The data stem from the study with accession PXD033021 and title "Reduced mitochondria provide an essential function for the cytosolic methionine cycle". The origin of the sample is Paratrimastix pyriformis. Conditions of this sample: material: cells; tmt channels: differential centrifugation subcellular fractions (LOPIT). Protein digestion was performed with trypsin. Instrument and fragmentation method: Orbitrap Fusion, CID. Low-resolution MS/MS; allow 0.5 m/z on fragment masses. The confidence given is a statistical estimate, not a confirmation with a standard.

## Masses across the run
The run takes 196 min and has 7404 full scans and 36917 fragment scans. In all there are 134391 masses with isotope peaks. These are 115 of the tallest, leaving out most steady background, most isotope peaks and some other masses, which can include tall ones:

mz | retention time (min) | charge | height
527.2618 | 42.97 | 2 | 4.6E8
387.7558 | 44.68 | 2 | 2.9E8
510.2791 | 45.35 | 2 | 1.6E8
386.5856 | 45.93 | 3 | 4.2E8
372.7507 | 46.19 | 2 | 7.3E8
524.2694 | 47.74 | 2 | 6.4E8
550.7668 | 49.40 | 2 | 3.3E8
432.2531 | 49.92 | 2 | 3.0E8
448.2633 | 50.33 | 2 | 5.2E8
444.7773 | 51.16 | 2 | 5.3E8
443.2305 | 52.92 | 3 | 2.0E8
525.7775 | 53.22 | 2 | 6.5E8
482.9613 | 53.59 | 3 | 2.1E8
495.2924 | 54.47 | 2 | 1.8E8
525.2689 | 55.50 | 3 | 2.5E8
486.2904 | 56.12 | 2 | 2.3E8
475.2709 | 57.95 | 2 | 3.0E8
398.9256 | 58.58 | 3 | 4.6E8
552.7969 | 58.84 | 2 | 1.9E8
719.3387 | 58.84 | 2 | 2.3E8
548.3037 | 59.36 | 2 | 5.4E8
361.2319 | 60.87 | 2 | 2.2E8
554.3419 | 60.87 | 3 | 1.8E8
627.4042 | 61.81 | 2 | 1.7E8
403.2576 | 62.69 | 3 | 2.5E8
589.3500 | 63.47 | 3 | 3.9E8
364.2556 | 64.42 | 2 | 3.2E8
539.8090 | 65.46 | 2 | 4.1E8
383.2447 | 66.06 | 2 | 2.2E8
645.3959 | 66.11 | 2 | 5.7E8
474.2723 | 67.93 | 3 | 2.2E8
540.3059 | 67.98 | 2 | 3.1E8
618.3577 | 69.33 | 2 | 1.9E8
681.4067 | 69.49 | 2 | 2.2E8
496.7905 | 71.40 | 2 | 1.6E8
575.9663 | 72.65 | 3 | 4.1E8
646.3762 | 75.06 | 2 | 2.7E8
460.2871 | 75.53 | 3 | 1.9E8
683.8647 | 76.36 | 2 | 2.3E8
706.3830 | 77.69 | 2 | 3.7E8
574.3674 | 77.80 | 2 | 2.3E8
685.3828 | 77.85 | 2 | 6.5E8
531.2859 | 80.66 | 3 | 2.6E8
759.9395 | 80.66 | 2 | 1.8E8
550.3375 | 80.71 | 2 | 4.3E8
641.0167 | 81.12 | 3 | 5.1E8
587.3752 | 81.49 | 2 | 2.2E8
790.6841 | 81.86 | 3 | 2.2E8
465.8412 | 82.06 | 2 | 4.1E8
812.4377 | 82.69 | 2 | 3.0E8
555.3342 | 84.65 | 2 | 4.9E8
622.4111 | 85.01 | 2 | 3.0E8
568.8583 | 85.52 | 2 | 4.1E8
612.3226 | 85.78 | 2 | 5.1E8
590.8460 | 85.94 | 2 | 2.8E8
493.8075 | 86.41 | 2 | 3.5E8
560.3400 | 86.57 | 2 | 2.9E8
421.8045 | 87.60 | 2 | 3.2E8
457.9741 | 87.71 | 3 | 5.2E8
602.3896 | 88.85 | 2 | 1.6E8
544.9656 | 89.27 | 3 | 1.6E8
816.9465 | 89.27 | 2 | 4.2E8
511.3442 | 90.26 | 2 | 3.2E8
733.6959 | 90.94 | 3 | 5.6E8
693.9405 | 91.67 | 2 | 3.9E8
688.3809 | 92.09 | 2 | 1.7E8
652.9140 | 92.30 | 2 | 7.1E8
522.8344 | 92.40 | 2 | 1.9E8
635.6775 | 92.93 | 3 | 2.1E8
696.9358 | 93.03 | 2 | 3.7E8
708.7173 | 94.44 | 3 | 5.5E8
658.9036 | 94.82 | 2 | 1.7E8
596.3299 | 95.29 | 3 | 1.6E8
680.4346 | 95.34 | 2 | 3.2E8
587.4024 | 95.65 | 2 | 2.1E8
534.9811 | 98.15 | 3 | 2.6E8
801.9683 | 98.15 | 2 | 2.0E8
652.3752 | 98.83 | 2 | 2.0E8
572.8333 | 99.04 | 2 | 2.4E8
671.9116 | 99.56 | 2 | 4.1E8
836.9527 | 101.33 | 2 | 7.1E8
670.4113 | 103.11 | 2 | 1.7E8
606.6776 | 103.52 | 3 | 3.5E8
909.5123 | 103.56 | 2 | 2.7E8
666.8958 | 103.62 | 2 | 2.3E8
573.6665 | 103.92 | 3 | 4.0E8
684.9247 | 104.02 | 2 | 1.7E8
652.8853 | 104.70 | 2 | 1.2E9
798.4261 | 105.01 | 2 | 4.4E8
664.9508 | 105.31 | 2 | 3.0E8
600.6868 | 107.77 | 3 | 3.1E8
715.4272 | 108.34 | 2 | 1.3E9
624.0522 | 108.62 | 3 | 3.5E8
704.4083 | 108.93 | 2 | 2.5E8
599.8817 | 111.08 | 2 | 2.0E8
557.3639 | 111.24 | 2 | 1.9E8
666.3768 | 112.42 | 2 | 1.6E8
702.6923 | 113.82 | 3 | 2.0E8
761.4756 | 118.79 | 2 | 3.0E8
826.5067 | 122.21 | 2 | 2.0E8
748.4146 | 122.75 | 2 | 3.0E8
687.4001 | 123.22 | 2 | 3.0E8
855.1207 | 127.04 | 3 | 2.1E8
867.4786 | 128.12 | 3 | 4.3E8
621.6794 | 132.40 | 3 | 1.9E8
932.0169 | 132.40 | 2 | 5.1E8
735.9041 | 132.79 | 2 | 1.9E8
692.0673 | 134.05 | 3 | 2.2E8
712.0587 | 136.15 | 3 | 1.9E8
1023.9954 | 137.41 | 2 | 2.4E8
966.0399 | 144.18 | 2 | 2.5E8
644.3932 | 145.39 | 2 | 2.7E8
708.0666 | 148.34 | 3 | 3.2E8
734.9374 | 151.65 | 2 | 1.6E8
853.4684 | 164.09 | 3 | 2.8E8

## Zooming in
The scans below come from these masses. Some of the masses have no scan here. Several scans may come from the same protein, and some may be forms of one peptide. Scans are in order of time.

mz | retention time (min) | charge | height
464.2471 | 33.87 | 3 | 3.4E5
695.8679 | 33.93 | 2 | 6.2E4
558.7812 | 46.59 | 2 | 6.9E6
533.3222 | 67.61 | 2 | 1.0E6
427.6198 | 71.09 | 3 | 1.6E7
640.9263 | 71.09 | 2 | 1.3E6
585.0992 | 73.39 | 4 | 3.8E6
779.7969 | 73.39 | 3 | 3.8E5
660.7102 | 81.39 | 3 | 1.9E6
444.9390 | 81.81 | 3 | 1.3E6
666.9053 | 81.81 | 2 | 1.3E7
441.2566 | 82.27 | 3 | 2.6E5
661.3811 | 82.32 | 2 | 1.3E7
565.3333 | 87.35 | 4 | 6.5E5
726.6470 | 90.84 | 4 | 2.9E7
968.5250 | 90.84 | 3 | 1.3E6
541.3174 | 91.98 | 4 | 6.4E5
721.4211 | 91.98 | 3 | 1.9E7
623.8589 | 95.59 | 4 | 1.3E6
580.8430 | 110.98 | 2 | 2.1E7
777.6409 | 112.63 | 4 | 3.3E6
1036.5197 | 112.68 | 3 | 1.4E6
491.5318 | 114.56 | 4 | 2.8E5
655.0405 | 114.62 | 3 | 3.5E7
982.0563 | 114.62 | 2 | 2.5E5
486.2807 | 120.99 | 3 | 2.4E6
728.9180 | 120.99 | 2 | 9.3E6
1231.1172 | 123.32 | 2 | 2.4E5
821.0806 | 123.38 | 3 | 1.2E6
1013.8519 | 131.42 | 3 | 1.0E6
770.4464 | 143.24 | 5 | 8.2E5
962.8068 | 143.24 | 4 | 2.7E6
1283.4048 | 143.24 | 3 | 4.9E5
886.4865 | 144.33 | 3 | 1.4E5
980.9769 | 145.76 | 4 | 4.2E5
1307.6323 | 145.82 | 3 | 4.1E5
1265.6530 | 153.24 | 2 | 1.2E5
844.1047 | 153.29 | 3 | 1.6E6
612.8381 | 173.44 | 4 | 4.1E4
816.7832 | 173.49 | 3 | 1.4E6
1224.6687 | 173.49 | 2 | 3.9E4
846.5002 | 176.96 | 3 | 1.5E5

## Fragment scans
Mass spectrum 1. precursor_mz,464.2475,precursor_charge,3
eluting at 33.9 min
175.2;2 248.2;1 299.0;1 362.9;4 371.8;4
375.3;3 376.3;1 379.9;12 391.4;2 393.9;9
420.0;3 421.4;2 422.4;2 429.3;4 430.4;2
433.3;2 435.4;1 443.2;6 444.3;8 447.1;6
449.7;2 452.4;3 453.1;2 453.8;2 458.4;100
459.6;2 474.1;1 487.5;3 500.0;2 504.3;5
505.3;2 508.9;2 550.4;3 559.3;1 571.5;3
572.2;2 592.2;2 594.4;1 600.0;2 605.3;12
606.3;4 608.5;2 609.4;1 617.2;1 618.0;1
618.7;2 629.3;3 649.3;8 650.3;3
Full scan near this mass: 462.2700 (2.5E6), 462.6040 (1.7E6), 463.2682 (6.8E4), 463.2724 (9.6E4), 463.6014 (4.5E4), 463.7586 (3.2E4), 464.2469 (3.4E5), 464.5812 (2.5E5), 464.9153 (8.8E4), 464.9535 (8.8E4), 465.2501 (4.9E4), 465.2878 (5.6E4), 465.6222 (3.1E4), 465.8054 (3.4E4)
Annotated peaks:
ion	m/z
y3	375.3
y4	504.3
y5	605.3
y6++	371.8
b2	429.3
b4	649.3
b5++	393.9
b6++	444.3
precursor-H2O+++	458.4
b2 13C	430.4
y4 13C	505.3
y5 13C	606.3
b4 13C	650.3
Interpretation: [TMT6plex]-AQYGHTETVR
Est. probability: 99%
Source protein: Ankyrin repeat protein (PAPYR_10338, A0ABQ8U654)

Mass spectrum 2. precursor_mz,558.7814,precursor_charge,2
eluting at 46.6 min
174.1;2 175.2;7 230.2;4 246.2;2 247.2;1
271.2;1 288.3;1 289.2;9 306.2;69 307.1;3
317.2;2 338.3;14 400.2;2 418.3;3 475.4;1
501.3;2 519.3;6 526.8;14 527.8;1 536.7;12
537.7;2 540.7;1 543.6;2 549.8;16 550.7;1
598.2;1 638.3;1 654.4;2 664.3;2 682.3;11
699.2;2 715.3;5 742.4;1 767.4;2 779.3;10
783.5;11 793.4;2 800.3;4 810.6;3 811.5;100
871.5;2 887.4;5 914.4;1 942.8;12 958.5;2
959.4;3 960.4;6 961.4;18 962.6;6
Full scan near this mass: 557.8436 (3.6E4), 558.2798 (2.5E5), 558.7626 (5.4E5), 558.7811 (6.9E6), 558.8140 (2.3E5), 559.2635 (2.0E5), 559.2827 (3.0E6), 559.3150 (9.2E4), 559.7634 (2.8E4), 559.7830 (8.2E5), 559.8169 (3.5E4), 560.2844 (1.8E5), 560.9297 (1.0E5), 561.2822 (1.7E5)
Annotated peaks:
ion	m/z
y1	175.2
y2	306.2
y6	800.3
b1	317.2
b2	418.3
b3	519.3
b4	682.3
b5	811.5
b3-H2O	501.3
b4-H2O	664.3
b5-H2O	793.4
a1	289.2
a4	654.4
a5	783.5
precursor-H2O++	549.8
Interpretation: [TMT6plex]-STTYEMR
Est. probability: 99%
Source protein: Ankyrin repeat protein (PAPYR_10338, A0ABQ8U654)

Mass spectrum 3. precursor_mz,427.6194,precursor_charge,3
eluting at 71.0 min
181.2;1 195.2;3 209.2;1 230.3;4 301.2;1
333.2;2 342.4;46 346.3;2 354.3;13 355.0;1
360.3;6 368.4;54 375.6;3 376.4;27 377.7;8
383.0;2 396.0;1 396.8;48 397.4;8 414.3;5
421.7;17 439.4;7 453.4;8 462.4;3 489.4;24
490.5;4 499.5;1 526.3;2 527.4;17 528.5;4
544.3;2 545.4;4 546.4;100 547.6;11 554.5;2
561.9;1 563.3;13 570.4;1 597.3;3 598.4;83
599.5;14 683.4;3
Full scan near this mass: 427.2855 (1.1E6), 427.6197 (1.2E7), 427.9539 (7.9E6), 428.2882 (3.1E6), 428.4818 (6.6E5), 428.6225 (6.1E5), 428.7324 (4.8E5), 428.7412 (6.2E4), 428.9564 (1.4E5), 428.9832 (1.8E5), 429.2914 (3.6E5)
Annotated peaks:
ion	m/z
y1	376.4
y2	489.4
y3	546.4
y4	683.4
y4++	342.4
y5++	377.7
b2	414.3
b3	527.4
b4	598.4
b5++	368.4
b6++	396.8
b7++	453.4
precursor-H2O+++	421.7
y2 13C	490.5
b3 13C	528.5
y3 13C	547.6
b4 13C	599.5
Interpretation: [TMT6plex]-ALIAHGLK[TMT6plex]
Est. probability: 99%
Source protein: Ankyrin repeat protein (PAPYR_10338, A0ABQ8U654)

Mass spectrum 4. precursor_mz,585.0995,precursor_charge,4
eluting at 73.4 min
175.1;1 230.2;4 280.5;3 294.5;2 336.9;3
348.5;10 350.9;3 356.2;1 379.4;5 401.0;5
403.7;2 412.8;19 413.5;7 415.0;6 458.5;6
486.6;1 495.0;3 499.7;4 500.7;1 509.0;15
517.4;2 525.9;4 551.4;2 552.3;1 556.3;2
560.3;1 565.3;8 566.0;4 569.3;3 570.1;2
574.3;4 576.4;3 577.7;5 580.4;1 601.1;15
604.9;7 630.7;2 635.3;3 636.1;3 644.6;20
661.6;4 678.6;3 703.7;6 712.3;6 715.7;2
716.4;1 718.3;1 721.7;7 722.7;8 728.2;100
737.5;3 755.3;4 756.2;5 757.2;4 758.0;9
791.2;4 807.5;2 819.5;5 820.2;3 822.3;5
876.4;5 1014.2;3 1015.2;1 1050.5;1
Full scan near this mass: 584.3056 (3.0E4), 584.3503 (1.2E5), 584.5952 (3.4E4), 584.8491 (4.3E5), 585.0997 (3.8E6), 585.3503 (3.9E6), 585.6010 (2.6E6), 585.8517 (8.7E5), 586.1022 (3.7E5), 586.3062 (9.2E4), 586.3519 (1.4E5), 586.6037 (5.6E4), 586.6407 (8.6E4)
Annotated peaks:
ion	m/z
y3++	348.5
y4++	412.8
y7++	569.3
y8++	604.9
y9++	661.6
y11++	755.3
y12++	791.2
y13++	819.5
b4++	415.0
b6++	509.0
b7++	565.3
b8++	601.1
b9++	644.6
Interpretation: [TMT6plex]-K[TMT6plex]LGASTIASPEEYK[TMT6plex]R
Est. probability: 99%
Source protein: Ankyrin repeat protein (PAPYR_10338, A0ABQ8U654)

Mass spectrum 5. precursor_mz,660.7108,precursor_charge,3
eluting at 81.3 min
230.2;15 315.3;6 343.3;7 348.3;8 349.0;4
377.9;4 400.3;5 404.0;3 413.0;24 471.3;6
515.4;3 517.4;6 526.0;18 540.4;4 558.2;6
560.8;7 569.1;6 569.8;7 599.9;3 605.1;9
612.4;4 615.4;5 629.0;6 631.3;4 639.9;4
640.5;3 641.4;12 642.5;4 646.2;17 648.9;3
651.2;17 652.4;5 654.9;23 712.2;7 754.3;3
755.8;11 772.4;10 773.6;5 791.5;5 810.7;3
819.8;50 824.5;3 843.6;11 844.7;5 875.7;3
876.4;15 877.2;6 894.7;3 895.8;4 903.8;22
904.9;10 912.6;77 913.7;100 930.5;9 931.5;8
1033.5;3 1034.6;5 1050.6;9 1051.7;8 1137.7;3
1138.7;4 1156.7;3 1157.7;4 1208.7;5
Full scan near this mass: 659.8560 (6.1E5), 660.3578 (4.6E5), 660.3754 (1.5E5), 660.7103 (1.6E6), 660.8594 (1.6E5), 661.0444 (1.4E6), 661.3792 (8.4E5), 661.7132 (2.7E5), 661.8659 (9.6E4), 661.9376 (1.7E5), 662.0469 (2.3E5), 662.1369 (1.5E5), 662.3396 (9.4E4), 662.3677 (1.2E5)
Relative to scan 4, the neutral mass is about 357.26 Da lighter. Recurring here: that scan's y3++, y4++, y8++, y11++ and y13++.
Annotated peaks:
ion	m/z
y3++	348.3
y4	824.5
y4++	413.0
y6	1050.6
y6++	526.0
y7	1137.7
y8	1208.7
y8++	605.1
y11++	755.8
y13++	819.8
b1	343.3
b2	400.3
b3	471.3
b6	772.4
b7	843.6
b8	930.5
b10	1156.7
b13++	903.8
y2-NH3	515.4
b4-H2O	540.4
b5-H2O	641.4
b8-H2O	912.6
a1	315.3
precursor-H2O+++	654.9
b5-H2O 13C	642.5
b6 13C	773.6
b7 13C	844.7
y6 13C	1051.7
Interpretation: [TMT6plex]-LGASTIASPEEYK[TMT6plex]R
Est. probability: 99%
Source protein: Ankyrin repeat protein (PAPYR_10338, A0ABQ8U654)

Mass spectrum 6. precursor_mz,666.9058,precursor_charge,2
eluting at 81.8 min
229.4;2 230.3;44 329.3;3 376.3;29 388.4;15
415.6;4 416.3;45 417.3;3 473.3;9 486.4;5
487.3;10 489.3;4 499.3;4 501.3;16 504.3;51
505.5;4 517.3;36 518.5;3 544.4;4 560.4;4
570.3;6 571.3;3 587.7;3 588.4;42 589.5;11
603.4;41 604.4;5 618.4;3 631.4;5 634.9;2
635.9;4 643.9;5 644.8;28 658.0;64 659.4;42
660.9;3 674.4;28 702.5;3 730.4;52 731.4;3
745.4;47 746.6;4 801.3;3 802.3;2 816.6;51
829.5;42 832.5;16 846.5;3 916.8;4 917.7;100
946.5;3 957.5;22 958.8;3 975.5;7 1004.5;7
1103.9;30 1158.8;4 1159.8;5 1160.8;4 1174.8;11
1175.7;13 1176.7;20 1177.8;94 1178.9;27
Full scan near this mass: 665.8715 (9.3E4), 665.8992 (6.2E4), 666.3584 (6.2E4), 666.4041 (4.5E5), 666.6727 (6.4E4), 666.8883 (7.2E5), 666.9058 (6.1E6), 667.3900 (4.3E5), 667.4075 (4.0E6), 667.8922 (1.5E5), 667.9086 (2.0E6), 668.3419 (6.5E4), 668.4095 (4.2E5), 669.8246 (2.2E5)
Annotated peaks:
ion	m/z
y1	376.3
y2	504.3
y3	603.4
y4	674.4
y5	745.4
y6	816.6
y7	917.7
b1	416.3
b2	517.3
b3	588.4
b4	659.4
b5	730.4
b6	829.5
b7	957.5
y2-H2O	486.4
y2-NH3	487.3
b2-H2O	499.3
b3-H2O	570.3
a1	388.4
a2	489.3
a3	560.4
a4	631.4
a5	702.5
precursor-H2O++	658.0
b1 13C	417.3
y2 13C	505.5
b2 13C	518.5
b3 13C	589.5
y3 13C	604.4
b5 13C	731.4
y5 13C	746.6
Interpretation: [TMT6plex]-WTAAAVQK[TMT6plex]
Est. probability: 99%
Source protein: Ankyrin repeat protein (PAPYR_10338, A0ABQ8U654)

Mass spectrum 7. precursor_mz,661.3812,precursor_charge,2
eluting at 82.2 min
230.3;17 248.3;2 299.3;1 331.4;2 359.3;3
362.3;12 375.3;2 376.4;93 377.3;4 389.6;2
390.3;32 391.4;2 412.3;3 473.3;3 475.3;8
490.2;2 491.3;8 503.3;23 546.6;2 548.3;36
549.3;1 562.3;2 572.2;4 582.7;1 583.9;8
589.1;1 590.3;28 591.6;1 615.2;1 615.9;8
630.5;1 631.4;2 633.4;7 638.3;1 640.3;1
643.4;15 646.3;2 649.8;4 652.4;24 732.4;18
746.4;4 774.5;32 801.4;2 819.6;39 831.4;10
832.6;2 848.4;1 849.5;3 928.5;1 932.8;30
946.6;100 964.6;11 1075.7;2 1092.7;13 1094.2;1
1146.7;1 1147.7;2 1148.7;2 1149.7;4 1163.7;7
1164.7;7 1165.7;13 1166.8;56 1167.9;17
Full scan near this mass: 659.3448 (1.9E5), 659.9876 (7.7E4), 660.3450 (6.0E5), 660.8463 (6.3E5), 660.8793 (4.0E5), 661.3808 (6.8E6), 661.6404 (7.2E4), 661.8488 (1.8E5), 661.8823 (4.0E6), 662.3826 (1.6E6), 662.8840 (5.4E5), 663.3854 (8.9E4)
Annotated peaks:
ion	m/z
y1	376.4
y2	491.3
y3	548.3
y5	732.4
y6	819.6
y7	932.8
b1	390.3
b2	503.3
b3	590.3
b5	774.5
b6	831.4
b7	946.6
y1-NH3	359.3
y2-H2O	473.3
b3-H2O	572.2
a1	362.3
a2	475.3
a3	562.3
a4	633.4
a5	746.4
b4-H2O or y4-H2O	643.4
precursor-H2O++	652.4
y1 13C	377.3
b1 13C	391.4
y3 13C	549.3
b6 13C	832.6
Interpretation: [TMT6plex]-C[Carbamidomethyl]LSALGDK[TMT6plex]
Est. probability: 98%
Source protein: Ankyrin repeat protein (PAPYR_10338, A0ABQ8U654)

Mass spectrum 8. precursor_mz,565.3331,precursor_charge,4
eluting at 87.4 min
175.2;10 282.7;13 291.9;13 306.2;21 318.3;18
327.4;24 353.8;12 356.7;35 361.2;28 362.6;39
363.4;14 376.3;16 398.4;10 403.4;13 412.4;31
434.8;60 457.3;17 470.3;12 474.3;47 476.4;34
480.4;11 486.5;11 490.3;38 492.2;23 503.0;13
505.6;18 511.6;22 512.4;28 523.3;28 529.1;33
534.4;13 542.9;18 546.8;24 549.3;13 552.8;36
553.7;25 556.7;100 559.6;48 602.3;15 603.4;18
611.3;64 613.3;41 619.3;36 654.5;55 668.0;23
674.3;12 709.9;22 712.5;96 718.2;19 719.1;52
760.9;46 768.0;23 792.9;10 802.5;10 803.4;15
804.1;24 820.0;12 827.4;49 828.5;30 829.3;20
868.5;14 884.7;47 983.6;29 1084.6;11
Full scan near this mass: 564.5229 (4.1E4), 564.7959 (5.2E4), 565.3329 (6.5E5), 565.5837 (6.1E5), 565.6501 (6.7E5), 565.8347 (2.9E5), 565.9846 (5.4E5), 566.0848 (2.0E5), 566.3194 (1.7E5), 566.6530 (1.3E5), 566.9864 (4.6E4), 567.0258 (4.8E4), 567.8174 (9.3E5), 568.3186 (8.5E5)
Annotated peaks:
ion	m/z
y1	376.3
y2	490.3
y3	603.4
y4	674.3
y6	802.5
y7++	470.3
y10++	619.3
y11++	654.5
y13++	768.0
y14++	803.4
b4++	291.9
b5++	327.4
b6++	362.6
b7++	412.4
b8++	476.4
b13+++	486.5
b15++	792.9
b15+++	529.1
b16+++	552.8
Interpretation: [TMT6plex]-GGHTAAVQALLAHGAALNK[TMT6plex]
Est. probability: 99%
Source protein: Ankyrin repeat protein (PAPYR_10338, A0ABQ8U654)

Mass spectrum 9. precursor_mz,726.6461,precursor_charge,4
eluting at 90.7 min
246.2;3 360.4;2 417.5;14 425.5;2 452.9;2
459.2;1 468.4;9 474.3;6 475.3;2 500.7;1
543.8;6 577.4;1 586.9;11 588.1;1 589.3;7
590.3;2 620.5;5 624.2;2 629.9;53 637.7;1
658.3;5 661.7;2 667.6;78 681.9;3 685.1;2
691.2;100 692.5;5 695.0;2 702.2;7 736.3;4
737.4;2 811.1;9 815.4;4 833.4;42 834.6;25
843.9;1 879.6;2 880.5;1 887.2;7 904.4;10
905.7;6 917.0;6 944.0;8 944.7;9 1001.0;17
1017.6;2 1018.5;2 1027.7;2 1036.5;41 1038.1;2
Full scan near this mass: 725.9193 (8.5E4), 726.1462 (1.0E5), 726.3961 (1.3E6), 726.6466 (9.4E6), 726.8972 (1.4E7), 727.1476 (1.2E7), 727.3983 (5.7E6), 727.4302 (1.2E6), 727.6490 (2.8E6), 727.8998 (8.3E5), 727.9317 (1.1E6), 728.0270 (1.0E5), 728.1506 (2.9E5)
Annotated peaks:
ion	m/z
y2	246.2
y4	474.3
y5	589.3
y6	736.3
y7	833.4
y7++	417.5
y8	904.4
y8++	452.9
y9	1017.6
b9++	879.6
b9+++	586.9
b10++	944.0
b10+++	629.9
b11++	1001.0
b11+++	667.6
b12++	1036.5
b12+++	691.2
b15+++	811.1
y7-H2O	815.4
y4 13C	475.3
y5 13C	590.3
y6 13C	737.4
Interpretation: [TMT6plex]-K[TMT6plex]AEK[TMT6plex]EEPEEELAPFDVEAR
Est. probability: 99%
Source protein: Ankyrin repeat protein (PAPYR_10338, A0ABQ8U654)

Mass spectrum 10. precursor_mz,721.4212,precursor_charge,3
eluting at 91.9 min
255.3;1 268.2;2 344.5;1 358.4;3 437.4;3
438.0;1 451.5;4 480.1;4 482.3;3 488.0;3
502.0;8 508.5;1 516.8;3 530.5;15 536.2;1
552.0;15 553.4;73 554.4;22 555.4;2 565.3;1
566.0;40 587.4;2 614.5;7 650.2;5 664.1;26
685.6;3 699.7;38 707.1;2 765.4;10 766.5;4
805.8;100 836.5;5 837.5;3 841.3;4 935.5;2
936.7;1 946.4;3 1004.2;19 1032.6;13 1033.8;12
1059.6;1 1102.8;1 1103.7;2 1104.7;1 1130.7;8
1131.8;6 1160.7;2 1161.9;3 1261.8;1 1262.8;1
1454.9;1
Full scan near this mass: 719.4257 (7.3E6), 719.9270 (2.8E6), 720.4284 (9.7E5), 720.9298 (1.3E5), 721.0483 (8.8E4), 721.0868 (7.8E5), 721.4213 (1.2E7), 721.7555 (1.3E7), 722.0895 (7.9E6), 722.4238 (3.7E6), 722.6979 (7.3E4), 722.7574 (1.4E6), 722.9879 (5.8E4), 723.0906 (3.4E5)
Annotated peaks:
ion	m/z
y4	482.3
y5	553.4
y7	765.4
y8	836.5
y9	935.5
y10	1032.6
y10++	516.8
y11	1103.7
y11++	552.0
y12	1160.7
b1	587.4
b2++	358.4
b3++	451.5
b4++	502.0
b5	1059.6
b5++	530.5
b6	1130.7
b6++	566.0
b7++	614.5
b8++	664.1
b9++	699.7
b11++	805.8
b12++	841.3
y5 13C	554.4
y7 13C	766.5
y8 13C	837.5
y11 13C	1104.7
b6 13C	1131.8
Interpretation: [TMT6plex]-K[TMT6plex]QWTGAPVAPDAPLPR
Est. probability: 99%
Source protein: Ankyrin repeat protein (PAPYR_10338, A0ABQ8U654)

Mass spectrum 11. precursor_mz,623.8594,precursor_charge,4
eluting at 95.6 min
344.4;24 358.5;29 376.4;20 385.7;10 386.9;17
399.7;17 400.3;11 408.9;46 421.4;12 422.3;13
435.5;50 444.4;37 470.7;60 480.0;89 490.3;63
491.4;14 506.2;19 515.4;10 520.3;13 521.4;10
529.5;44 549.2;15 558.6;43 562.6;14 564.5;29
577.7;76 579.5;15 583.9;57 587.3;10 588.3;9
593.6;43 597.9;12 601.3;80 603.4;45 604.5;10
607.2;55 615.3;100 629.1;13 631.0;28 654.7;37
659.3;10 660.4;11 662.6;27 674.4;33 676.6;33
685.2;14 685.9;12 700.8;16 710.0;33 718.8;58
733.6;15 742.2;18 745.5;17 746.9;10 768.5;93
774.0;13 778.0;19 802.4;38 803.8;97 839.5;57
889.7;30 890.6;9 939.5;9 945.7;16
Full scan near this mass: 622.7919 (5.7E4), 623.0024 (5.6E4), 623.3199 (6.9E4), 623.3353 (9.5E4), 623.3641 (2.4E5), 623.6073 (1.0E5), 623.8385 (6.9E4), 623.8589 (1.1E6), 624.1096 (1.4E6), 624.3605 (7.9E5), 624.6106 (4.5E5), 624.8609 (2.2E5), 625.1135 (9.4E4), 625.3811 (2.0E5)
Compared with scan 8, the neutral mass is about 234.11 Da heavier. Recurring here: scan 8's y1, y2, y3, y4, y6, y11++ and y14++. Shifted by that mass, divided by the ion's charge: scan 8's b4++ to 408.9 (b6++ here), b5++ to 444.4 (b7++ here), b6++ to 480.0 (b8++ here), b7++ to 529.5 (b9++ here), b15+++ to 607.2 (b17+++ here).
Annotated peaks:
ion	m/z
y1	376.4
y2	490.3
y3	603.4
y4	674.4
y5	745.5
y6	802.4
y7	939.5
y9++	562.6
y11++	654.7
y12++	718.8
y14++	803.8
y15++	839.5
y16++	889.7
b6++	408.9
b7++	444.4
b8++	480.0
b9++	529.5
b11++	629.1
b13++	742.2
b17+++	607.2
b18++	945.7
b10++ or y16+++	593.6
y13++ or b14-H2O++	768.5
y2 13C	491.4
y3 13C	604.5
Interpretation: [TMT6plex]-AYGGHTAAVQALLAHGAALNK[TMT6plex]
Est. probability: 99%
Source protein: Ankyrin repeat protein (PAPYR_10338, A0ABQ8U654)

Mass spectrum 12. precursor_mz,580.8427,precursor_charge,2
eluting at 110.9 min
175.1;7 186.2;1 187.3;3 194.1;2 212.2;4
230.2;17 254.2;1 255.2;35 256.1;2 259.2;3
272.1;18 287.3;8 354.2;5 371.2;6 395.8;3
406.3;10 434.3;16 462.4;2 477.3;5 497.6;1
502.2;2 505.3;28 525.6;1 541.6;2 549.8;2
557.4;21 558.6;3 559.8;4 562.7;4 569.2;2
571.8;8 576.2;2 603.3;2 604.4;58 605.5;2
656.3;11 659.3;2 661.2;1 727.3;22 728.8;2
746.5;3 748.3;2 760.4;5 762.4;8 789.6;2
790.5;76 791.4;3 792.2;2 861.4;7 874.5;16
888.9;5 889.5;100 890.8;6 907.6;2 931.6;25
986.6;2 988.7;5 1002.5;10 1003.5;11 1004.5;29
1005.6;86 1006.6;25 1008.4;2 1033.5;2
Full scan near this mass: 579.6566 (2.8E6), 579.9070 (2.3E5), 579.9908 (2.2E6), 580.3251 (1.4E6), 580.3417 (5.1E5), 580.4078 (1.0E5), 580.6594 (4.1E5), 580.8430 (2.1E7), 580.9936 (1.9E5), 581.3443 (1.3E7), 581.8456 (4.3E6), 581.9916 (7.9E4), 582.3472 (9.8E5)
Annotated peaks:
ion	m/z
y1	175.1
y2	272.1
y3	371.2
y4	557.4
y5	656.3
y6	727.3
y7	874.5
b1	287.3
b2	434.3
b3	505.3
b4	604.4
b5	790.5
b6	889.5
b7	986.6
y2-NH3	255.2
y3-NH3	354.2
a1	259.2
a2	406.3
a3	477.3
a5	762.4
a6	861.4
precursor-H2O++	571.8
b4 13C	605.5
b5 13C	791.4
Interpretation: [TMT6plex]-GFAVWVPR
Est. probability: 99%
Source protein: Ankyrin repeat protein (PAPYR_10338, A0ABQ8U654)

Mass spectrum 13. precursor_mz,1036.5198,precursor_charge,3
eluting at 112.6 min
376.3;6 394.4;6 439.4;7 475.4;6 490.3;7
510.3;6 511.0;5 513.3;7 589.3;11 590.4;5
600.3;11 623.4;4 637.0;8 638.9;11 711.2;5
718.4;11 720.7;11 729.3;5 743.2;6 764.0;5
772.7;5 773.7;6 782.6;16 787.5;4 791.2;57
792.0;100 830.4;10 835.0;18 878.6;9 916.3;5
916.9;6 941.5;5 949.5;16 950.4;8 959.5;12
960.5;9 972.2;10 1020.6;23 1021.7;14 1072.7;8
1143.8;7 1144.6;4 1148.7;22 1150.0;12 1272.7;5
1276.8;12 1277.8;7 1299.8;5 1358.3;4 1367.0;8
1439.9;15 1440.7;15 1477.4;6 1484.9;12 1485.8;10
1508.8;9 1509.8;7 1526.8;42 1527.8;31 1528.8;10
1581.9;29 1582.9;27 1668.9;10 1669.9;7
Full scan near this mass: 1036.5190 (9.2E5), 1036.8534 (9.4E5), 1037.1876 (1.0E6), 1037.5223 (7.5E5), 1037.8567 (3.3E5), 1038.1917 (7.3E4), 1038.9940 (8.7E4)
Annotated peaks:
ion	m/z
y1	376.3
y2	513.3
y3	600.3
y4	729.3
y5	830.4
y6	959.5
y7	1072.7
y8	1143.8
y9	1272.7
y9++	637.0
y11	1484.9
y11++	743.2
y12	1581.9
y12++	791.2
y13	1668.9
y13++	835.0
b2	490.3
b3	589.3
b4	718.4
b5	878.6
b6	949.5
b7	1020.6
b8	1148.7
b9	1276.8
b9++	638.9
b10	1439.9
b11	1526.8
b11++	764.0
y6-H2O	941.5
y12-H2O++	782.6
b11-H2O	1508.8
y17+++ or b10++	720.7
b3 13C	590.4
b6 13C	950.4
y6 13C	960.5
b7 13C	1021.7
y8 13C	1144.6
b9 13C	1277.8
b10 13C	1440.7
y11 13C	1485.8
b11 13C	1527.8
y12 13C	1582.9
y13 13C	1669.9
Interpretation: [TMT6plex]-FLVEC[Carbamidomethyl]AAQQYSPPDEAIETESHK[TMT6plex]
Est. probability: 99%
Source protein: Ankyrin repeat protein (PAPYR_10338, A0ABQ8U654)

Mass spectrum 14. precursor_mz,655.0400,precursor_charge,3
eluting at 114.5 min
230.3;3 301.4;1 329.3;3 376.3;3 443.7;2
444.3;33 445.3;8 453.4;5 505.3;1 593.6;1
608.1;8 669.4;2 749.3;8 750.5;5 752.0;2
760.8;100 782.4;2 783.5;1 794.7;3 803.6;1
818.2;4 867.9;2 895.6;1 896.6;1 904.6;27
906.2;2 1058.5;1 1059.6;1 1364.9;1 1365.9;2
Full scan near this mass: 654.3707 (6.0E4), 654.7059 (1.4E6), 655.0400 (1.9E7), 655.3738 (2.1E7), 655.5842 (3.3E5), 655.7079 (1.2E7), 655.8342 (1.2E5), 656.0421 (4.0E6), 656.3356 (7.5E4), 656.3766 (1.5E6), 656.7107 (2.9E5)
Annotated peaks:
ion	m/z
y1	376.3
y2	505.3
y4	749.3
y5++	453.4
y10++	760.8
y11++	818.2
b1	329.3
b2	444.3
b4	669.4
b5	782.4
b7	1058.5
b8++	608.1
b11++	794.7
b2 13C	445.3
y4 13C	750.5
b5 13C	783.5
b7 13C	1059.6
Interpretation: [TMT6plex]-VDPQLFERPFEK[TMT6plex]
Est. probability: 99%
Source protein: Ankyrin repeat protein (PAPYR_10338, A0ABQ8U654)

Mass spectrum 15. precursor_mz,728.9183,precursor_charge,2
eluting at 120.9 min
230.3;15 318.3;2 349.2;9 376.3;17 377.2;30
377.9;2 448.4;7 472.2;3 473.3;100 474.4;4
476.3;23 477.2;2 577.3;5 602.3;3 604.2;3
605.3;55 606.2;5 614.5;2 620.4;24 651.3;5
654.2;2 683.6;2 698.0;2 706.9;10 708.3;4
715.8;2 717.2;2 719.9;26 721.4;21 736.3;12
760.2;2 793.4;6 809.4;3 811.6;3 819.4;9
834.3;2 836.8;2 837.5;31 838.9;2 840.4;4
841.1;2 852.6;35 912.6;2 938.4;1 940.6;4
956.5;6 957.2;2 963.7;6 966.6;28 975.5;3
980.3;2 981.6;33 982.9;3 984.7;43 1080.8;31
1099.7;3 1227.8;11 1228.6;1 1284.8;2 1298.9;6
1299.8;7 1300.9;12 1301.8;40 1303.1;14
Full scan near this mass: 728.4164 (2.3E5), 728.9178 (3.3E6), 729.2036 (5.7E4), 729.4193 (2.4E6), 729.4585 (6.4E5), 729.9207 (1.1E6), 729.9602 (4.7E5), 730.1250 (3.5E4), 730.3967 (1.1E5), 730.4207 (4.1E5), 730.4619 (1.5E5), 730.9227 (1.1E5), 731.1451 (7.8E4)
Annotated peaks:
ion	m/z
y1	376.3
y2	473.3
y3	620.4
y4	721.4
y5	852.6
y6	981.6
y7	1080.8
b1	377.2
b2	476.3
b3	605.3
b4	736.3
b5	837.5
y3-H2O	602.3
y6-H2O	963.7
b5-H2O	819.4
b6-H2O	966.6
a1	349.2
a2	448.4
a3	577.3
a4	708.3
a5	809.4
a6	956.5
precursor-H2O++	719.9
y2 13C	474.4
b2 13C	477.2
b3 13C	606.2
Interpretation: [TMT6plex]-FVEMTFPK[TMT6plex]
Est. probability: 99%
Source protein: Ankyrin repeat protein (PAPYR_10338, A0ABQ8U654)

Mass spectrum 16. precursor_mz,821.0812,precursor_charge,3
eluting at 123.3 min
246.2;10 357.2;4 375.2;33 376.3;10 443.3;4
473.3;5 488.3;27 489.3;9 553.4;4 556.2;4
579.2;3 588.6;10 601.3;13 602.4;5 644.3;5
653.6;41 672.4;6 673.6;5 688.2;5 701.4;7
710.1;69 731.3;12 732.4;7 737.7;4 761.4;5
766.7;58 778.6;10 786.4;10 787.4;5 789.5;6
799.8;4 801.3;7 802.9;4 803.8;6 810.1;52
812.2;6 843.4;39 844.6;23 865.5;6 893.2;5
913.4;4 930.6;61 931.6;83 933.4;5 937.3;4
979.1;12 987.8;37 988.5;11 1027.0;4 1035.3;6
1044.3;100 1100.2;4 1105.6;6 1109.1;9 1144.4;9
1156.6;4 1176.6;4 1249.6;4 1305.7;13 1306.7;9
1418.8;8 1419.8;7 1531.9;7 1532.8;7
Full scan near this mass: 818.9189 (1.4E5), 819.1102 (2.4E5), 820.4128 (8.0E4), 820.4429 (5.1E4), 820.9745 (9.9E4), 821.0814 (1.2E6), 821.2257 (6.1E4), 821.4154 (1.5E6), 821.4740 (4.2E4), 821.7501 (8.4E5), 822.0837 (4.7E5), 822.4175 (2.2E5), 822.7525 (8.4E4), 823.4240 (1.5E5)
Annotated peaks:
ion	m/z
y2	246.2
y3	375.2
y4	488.3
y5	601.3
y6	672.4
y7	786.4
y8	843.4
y11	1156.6
b4	602.4
b5	731.3
b7	933.4
b9	1105.6
b10	1176.6
b11	1305.7
b11++	653.6
b12	1418.8
b12++	710.1
b13++	766.7
b14++	810.1
b18++	987.8
b19++	1044.3
b21++	1144.4
y3-H2O	357.2
y9-NH3	913.4
b11-H2O++	644.3
a3	473.3
y18++ or y9	930.6
y3 13C	376.3
y4 13C	489.3
b5 13C	732.4
y7 13C	787.4
y8 13C	844.6
b11 13C	1306.7
b12 13C	1419.8
Interpretation: [TMT6plex]-VDGTESN[Deamidated]GDAELLSGNALIEAR
Est. probability: 85%
Also possible: another sequence or form - 15%
Source protein: Ankyrin repeat protein (PAPYR_10338, A0ABQ8U654)

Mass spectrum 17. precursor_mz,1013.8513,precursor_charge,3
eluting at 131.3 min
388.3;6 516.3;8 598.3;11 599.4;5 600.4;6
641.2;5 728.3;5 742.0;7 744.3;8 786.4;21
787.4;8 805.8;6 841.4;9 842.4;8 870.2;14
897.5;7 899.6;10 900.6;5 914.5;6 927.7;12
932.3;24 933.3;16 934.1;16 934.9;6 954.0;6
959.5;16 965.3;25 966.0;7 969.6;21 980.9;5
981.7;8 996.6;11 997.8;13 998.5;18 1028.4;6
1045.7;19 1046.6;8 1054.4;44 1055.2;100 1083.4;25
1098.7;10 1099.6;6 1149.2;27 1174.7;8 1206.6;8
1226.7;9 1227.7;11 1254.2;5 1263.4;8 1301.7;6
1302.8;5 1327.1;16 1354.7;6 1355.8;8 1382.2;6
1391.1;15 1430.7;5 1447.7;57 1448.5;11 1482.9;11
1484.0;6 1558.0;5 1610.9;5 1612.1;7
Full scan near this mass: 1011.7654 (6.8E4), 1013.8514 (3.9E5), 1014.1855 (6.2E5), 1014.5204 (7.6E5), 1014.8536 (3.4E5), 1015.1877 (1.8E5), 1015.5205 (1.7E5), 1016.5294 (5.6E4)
Annotated peaks:
ion	m/z
y3	388.3
y4	516.3
y6	744.3
y8	932.3
y9	1045.7
y11	1301.7
b3	600.4
b4	728.3
b5	841.4
b6	969.6
b7	1098.7
b8	1226.7
b9	1354.7
b10	1482.9
b11	1610.9
b12++	870.2
b13++	934.1
b14++	998.5
b15++	1054.4
b16++	1083.4
b20++	1327.1
b21++	1391.1
b22++	1447.7
y8-H2O	914.5
y8 13C	933.3
y9 13C	1046.6
b7 13C	1099.6
y11 13C	1302.8
b10 13C	1484.0
b11 13C	1612.1
Interpretation: [TMT6plex]-LQEQLQEQQQQQQQLGMDIQQIQ
Est. probability: 99%
Source protein: Ankyrin repeat protein (PAPYR_10338, A0ABQ8U654)

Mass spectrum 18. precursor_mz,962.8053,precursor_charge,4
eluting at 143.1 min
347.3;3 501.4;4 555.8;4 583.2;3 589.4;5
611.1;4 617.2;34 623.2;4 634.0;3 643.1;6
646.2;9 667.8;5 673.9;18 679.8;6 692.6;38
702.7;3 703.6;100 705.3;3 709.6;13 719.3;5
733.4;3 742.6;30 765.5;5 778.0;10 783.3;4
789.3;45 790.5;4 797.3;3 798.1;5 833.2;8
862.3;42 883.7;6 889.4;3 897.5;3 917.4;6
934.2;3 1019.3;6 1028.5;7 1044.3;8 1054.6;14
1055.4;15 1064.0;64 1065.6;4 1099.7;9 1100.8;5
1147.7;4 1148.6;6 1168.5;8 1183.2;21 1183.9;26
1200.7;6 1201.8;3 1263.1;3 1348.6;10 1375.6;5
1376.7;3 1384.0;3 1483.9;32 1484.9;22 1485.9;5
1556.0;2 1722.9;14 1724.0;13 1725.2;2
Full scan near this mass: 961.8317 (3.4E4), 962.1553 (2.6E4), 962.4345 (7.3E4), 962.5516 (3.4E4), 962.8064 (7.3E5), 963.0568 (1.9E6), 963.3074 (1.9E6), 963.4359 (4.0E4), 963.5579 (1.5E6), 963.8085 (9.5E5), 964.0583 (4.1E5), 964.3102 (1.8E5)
Annotated peaks:
ion	m/z
y3	347.3
y6	719.3
y8	889.4
y10	1099.7
y11	1200.7
y14	1483.9
y14++	742.6
y15++	778.0
y17	1722.9
y17++	862.3
y18++	897.5
b5++	501.4
b8++	643.1
b9	1384.0
b9++	692.6
b12++	833.2
b13++	883.7
b14++	934.2
b17++	1064.0
b19++	1147.7
b20++	1183.2
b17-H2O++	1054.6
y10 13C	1100.8
y11 13C	1201.8
y14 13C	1484.9
y17 13C	1724.0
Interpretation: [TMT6plex]-K[TMT6plex]LTTVPSVVPIATTSTAPAAPGETPLGIC[Carbamidomethyl]LVATR
Est. probability: 90%
Source protein: Ankyrin repeat protein (PAPYR_10338, A0ABQ8U654)

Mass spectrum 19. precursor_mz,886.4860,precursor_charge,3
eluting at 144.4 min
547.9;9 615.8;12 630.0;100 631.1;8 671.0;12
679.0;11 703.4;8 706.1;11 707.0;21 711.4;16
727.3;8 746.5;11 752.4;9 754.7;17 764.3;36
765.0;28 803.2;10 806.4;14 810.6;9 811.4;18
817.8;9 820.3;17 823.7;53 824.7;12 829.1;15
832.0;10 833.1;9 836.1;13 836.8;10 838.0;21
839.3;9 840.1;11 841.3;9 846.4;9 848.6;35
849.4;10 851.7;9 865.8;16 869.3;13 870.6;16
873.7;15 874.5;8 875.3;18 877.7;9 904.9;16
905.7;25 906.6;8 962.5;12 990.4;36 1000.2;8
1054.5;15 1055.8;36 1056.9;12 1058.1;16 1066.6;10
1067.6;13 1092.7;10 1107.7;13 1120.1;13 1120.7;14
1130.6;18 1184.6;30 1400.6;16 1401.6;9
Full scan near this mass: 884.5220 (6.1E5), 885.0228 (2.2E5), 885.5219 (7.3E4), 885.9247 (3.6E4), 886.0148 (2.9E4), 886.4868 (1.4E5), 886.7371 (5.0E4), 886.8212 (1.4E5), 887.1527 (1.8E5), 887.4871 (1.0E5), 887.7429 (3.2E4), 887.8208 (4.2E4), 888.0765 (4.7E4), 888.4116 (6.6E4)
Annotated peaks:
ion	m/z
y9	962.5
y11	1130.6
y19++	1107.7
b7++	630.0
b9++	707.0
b10++	764.3
b12++	848.6
b15++	990.4
b16++	1055.8
b17++	1120.1
Interpretation: [TMT6plex]-TLLALC[Carbamidomethyl]K[TMT6plex]PGDPALGLMEQTGN
Est. probability: 99%
Source protein: Ankyrin repeat protein (PAPYR_10338, A0ABQ8U654)

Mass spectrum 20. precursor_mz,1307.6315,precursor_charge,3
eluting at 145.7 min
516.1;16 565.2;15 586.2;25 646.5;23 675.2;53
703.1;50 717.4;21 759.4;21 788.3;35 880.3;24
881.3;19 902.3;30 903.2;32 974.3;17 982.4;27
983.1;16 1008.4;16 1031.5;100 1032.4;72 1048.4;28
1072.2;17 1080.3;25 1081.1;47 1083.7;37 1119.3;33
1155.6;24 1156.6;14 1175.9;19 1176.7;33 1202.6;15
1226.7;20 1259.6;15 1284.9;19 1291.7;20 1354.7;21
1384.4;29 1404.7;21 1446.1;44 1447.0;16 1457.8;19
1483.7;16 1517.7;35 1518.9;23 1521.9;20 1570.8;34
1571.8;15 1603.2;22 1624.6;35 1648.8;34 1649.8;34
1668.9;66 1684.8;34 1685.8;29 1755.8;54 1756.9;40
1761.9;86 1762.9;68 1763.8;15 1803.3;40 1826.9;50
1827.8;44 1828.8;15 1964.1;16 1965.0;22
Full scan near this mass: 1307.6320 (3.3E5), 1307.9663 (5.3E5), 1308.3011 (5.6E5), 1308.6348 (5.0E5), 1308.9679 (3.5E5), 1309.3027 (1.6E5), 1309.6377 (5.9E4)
Annotated peaks:
ion	m/z
y6	586.2
y7	717.4
y8	880.3
y9	1008.4
y10	1155.6
y11	1226.7
y12	1354.7
y13	1483.7
y14	1570.8
y15	1684.8
y16	1755.8
y17	1826.9
y18++	982.4
y22++	1202.6
y23++	1259.6
y26++	1446.1
b4	675.2
b5	788.3
b6	902.3
b7	1031.5
b9	1291.7
b9++	646.5
b10	1404.7
b11	1517.7
b11++	759.4
b12	1648.8
b13	1761.9
b16++	1048.4
b17++	1083.7
b18++	1119.3
b26++	1603.2
b30++	1803.3
b7 13C	1032.4
y10 13C	1156.6
b11 13C	1518.9
y14 13C	1571.8
b12 13C	1649.8
y15 13C	1685.8
y16 13C	1756.9
b13 13C	1762.9
y17 13C	1827.8
Interpretation: [TMT6plex]-ENSDLNEPYLLMLPVHAANSEQAFQYMGPDAAR
Est. probability: 99%
Source protein: Ankyrin repeat protein (PAPYR_10338, A0ABQ8U654)

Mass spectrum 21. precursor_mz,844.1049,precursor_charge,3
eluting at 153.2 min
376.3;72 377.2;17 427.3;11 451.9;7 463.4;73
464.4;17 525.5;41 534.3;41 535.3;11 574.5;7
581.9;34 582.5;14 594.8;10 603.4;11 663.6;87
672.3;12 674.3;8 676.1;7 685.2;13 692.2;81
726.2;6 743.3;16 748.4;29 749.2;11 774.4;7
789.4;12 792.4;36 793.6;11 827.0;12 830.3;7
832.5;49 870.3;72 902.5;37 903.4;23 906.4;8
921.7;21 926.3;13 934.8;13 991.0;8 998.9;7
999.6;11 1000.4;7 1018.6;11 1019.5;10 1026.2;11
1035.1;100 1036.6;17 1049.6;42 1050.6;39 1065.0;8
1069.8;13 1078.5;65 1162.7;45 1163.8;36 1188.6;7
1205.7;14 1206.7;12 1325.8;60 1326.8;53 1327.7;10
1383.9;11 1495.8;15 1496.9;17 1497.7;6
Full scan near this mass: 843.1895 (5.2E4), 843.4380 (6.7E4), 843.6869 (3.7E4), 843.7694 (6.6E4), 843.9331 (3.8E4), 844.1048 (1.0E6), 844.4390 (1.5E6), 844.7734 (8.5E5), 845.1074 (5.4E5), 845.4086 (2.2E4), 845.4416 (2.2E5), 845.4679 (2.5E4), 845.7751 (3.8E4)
Annotated peaks:
ion	m/z
y1	376.3
y2	463.4
y3	534.3
y5	792.4
y6	921.7
y9	1205.7
y9++	603.4
y10++	685.2
b4	674.3
b5	789.4
b6	902.5
b6++	451.9
b7	1049.6
b7++	525.5
b8	1162.7
b9	1325.8
b10++	692.2
b11	1495.8
b11++	748.4
b13++	870.3
b14++	934.8
b15++	998.9
b17++	1078.5
y5-H2O	774.4
y7-NH3	1018.6
y9-NH3	1188.6
y10-H2O++	676.1
b9++ or y4	663.6
y1 13C	377.2
y2 13C	464.4
y3 13C	535.3
y5 13C	793.6
b6 13C	903.4
b8 13C	1163.8
y9 13C	1206.7
b9 13C	1326.8
b11 13C	1496.9
Interpretation: [TMT6plex]-ESDIDLFLYGLNEEEASK[TMT6plex]
Est. probability: 99%
Source protein: Ankyrin repeat protein (PAPYR_10338, A0ABQ8U654)

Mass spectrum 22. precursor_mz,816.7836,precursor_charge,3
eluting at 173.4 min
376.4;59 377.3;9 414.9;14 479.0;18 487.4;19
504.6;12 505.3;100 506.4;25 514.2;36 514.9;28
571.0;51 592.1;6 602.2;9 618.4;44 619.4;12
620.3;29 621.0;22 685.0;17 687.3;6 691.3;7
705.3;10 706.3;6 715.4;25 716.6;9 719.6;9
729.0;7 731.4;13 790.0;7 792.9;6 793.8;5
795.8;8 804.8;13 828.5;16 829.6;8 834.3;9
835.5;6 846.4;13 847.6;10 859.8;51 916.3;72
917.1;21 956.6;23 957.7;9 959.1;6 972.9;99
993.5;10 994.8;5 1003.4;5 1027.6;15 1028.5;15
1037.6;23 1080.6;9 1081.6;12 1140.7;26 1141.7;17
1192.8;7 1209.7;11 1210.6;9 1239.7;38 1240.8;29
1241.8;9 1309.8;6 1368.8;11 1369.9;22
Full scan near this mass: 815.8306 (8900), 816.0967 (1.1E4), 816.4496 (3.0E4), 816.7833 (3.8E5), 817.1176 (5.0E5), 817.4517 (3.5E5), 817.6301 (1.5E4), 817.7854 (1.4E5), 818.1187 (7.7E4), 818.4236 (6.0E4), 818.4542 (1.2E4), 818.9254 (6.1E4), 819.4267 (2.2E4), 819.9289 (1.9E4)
Annotated peaks:
ion	m/z
y1	376.4
y2	505.3
y3	618.4
y4	731.4
y5	846.4
y6	993.5
y7	1080.6
y8	1209.7
b4	602.2
b5	715.4
b6	828.5
b7	956.6
b8	1027.6
b9	1140.7
b9++	571.0
b10	1239.7
b10++	620.3
b11	1368.8
b11++	685.0
b14++	859.8
b15++	916.3
b16++	972.9
y2-H2O	487.4
y8-NH3	1192.8
b12-H2O++	719.6
b13-H2O++	792.9
y1 13C	377.3
y2 13C	506.4
y3 13C	619.4
b6 13C	829.6
b7 13C	957.7
b9 13C	1141.7
y8 13C	1210.6
b10 13C	1240.8
Interpretation: [TMT6plex]-DDAALLQALVESM[Oxidation]DLIEK[TMT6plex]
Est. probability: 99%
Source protein: Ankyrin repeat protein (PAPYR_10338, A0ABQ8U654)

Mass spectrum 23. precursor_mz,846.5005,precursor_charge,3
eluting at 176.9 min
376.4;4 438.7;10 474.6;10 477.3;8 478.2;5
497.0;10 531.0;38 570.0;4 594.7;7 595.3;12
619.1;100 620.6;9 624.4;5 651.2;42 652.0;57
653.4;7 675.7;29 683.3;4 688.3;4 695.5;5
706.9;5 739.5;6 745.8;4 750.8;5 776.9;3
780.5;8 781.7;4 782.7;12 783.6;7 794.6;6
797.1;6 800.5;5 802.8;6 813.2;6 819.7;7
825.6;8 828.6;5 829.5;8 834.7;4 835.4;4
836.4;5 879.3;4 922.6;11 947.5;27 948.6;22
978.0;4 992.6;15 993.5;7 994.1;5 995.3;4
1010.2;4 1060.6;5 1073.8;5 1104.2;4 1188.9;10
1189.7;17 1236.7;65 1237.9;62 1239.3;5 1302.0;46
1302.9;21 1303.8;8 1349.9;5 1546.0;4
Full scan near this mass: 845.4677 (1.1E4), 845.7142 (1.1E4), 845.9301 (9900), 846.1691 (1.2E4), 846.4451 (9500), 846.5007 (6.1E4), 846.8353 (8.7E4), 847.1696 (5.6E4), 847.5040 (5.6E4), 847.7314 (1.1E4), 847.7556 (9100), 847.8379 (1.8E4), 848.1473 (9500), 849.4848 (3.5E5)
Annotated peaks:
ion	m/z
y1	376.4
y2	477.3
y3	624.4
y4	695.5
y5	782.7
y7	992.6
y7++	497.0
y9	1236.7
y9++	619.1
y10	1349.9
y10++	675.7
y11++	739.5
b6++	438.7
b7	947.5
b8	1060.6
b8++	531.0
b9	1188.9
b9++	595.3
b10	1302.0
b10++	651.2
b12	1546.0
y5 13C	783.6
y7 13C	993.5
b10 13C	1302.9
Interpretation: [TMT6plex]-YLLSIGALQLPM[Oxidation]PLSAFTK[TMT6plex]
Est. probability: 99%
Source protein: Ankyrin repeat protein (PAPYR_10338, A0ABQ8U654)

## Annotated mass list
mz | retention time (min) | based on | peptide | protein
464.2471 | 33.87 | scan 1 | [TMT6plex]-AQYGHTETVR | Ankyrin repeat protein (A0ABQ8U654)
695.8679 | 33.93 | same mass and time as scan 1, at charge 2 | [TMT6plex]-AQYGHTETVR | Ankyrin repeat protein (A0ABQ8U654)
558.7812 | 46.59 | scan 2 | [TMT6plex]-STTYEMR | Ankyrin repeat protein (A0ABQ8U654)
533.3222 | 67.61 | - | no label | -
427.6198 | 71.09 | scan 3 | [TMT6plex]-ALIAHGLK[TMT6plex] | Ankyrin repeat protein (A0ABQ8U654)
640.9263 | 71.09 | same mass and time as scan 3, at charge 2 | [TMT6plex]-ALIAHGLK[TMT6plex] | Ankyrin repeat protein (A0ABQ8U654)
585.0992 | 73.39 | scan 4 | [TMT6plex]-K[TMT6plex]LGASTIASPEEYK[TMT6plex]R | Ankyrin repeat protein (A0ABQ8U654)
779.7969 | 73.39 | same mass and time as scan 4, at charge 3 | [TMT6plex]-K[TMT6plex]LGASTIASPEEYK[TMT6plex]R | Ankyrin repeat protein (A0ABQ8U654)
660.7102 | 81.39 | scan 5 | [TMT6plex]-LGASTIASPEEYK[TMT6plex]R | Ankyrin repeat protein (A0ABQ8U654)
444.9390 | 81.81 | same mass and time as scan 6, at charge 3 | [TMT6plex]-WTAAAVQK[TMT6plex] | Ankyrin repeat protein (A0ABQ8U654)
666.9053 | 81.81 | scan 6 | [TMT6plex]-WTAAAVQK[TMT6plex] | Ankyrin repeat protein (A0ABQ8U654)
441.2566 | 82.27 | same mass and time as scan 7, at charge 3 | [TMT6plex]-C[Carbamidomethyl]LSALGDK[TMT6plex] | Ankyrin repeat protein (A0ABQ8U654)
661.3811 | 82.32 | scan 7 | [TMT6plex]-C[Carbamidomethyl]LSALGDK[TMT6plex] | Ankyrin repeat protein (A0ABQ8U654)
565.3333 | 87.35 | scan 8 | [TMT6plex]-GGHTAAVQALLAHGAALNK[TMT6plex] | Ankyrin repeat protein (A0ABQ8U654)
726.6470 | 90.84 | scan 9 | [TMT6plex]-K[TMT6plex]AEK[TMT6plex]EEPEEELAPFDVEAR | Ankyrin repeat protein (A0ABQ8U654)
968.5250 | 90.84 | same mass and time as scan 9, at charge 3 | [TMT6plex]-K[TMT6plex]AEK[TMT6plex]EEPEEELAPFDVEAR | Ankyrin repeat protein (A0ABQ8U654)
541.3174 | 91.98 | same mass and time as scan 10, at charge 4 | [TMT6plex]-K[TMT6plex]QWTGAPVAPDAPLPR | Ankyrin repeat protein (A0ABQ8U654)
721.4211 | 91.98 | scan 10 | [TMT6plex]-K[TMT6plex]QWTGAPVAPDAPLPR | Ankyrin repeat protein (A0ABQ8U654)
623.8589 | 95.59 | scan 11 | [TMT6plex]-AYGGHTAAVQALLAHGAALNK[TMT6plex] | Ankyrin repeat protein (A0ABQ8U654)
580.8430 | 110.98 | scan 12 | [TMT6plex]-GFAVWVPR | Ankyrin repeat protein (A0ABQ8U654)
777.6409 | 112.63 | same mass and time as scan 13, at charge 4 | [TMT6plex]-FLVEC[Carbamidomethyl]AAQQYSPPDEAIETESHK[TMT6plex] | Ankyrin repeat protein (A0ABQ8U654)
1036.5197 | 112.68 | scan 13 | [TMT6plex]-FLVEC[Carbamidomethyl]AAQQYSPPDEAIETESHK[TMT6plex] | Ankyrin repeat protein (A0ABQ8U654)
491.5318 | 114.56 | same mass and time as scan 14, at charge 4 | [TMT6plex]-VDPQLFERPFEK[TMT6plex] | Ankyrin repeat protein (A0ABQ8U654)
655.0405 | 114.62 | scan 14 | [TMT6plex]-VDPQLFERPFEK[TMT6plex] | Ankyrin repeat protein (A0ABQ8U654)
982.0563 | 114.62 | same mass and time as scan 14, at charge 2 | [TMT6plex]-VDPQLFERPFEK[TMT6plex] | Ankyrin repeat protein (A0ABQ8U654)
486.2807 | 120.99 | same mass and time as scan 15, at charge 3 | [TMT6plex]-FVEMTFPK[TMT6plex] | Ankyrin repeat protein (A0ABQ8U654)
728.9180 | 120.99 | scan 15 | [TMT6plex]-FVEMTFPK[TMT6plex] | Ankyrin repeat protein (A0ABQ8U654)
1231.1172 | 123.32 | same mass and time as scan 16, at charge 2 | [TMT6plex]-VDGTESN[Deamidated]GDAELLSGNALIEAR | Ankyrin repeat protein (A0ABQ8U654)
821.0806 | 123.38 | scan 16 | [TMT6plex]-VDGTESN[Deamidated]GDAELLSGNALIEAR | Ankyrin repeat protein (A0ABQ8U654)
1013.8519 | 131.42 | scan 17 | [TMT6plex]-LQEQLQEQQQQQQQLGMDIQQIQ | Ankyrin repeat protein (A0ABQ8U654)
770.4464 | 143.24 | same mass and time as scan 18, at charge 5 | [TMT6plex]-K[TMT6plex]LTTVPSVVPIATTSTAPAAPGETPLGIC[Carbamidomethyl]LVATR | Ankyrin repeat protein (A0ABQ8U654)
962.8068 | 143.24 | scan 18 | [TMT6plex]-K[TMT6plex]LTTVPSVVPIATTSTAPAAPGETPLGIC[Carbamidomethyl]LVATR | Ankyrin repeat protein (A0ABQ8U654)
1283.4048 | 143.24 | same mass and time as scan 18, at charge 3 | [TMT6plex]-K[TMT6plex]LTTVPSVVPIATTSTAPAAPGETPLGIC[Carbamidomethyl]LVATR | Ankyrin repeat protein (A0ABQ8U654)
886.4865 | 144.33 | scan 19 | [TMT6plex]-TLLALC[Carbamidomethyl]K[TMT6plex]PGDPALGLMEQTGN | Ankyrin repeat protein (A0ABQ8U654)
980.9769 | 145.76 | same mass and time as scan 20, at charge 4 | [TMT6plex]-ENSDLNEPYLLMLPVHAANSEQAFQYMGPDAAR | Ankyrin repeat protein (A0ABQ8U654)
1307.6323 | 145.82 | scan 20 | [TMT6plex]-ENSDLNEPYLLMLPVHAANSEQAFQYMGPDAAR | Ankyrin repeat protein (A0ABQ8U654)
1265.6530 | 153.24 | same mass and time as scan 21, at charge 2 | [TMT6plex]-ESDIDLFLYGLNEEEASK[TMT6plex] | Ankyrin repeat protein (A0ABQ8U654)
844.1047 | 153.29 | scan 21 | [TMT6plex]-ESDIDLFLYGLNEEEASK[TMT6plex] | Ankyrin repeat protein (A0ABQ8U654)
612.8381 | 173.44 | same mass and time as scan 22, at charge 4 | [TMT6plex]-DDAALLQALVESM[Oxidation]DLIEK[TMT6plex] | Ankyrin repeat protein (A0ABQ8U654)
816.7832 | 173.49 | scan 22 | [TMT6plex]-DDAALLQALVESM[Oxidation]DLIEK[TMT6plex] | Ankyrin repeat protein (A0ABQ8U654)
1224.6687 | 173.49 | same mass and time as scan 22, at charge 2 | [TMT6plex]-DDAALLQALVESM[Oxidation]DLIEK[TMT6plex] | Ankyrin repeat protein (A0ABQ8U654)
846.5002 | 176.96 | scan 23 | [TMT6plex]-YLLSIGALQLPM[Oxidation]PLSAFTK[TMT6plex] | Ankyrin repeat protein (A0ABQ8U654)

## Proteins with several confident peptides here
- Scans 1, 2, 3, 4, 5, 6, 7, 8, 9, 10, 11, 12, 13, 14, 15, 16, 17, 18, 19, 20, 21, 22 and 23: 23 peptides of Ankyrin repeat protein (PAPYR_10338, A0ABQ8U654). These scans cover residues 41-73, 87-101, 152-169, 260-266, 274-281, 287-298, 378-385, 520-540, 553-570, 697-704, 709-727, 840-860, 1041-1056, 1119-1140, 1159-1166, 1187-1209, 1253-1286, 1308-1330, 1410-1427 and 1466-1484 of its 2194 residues.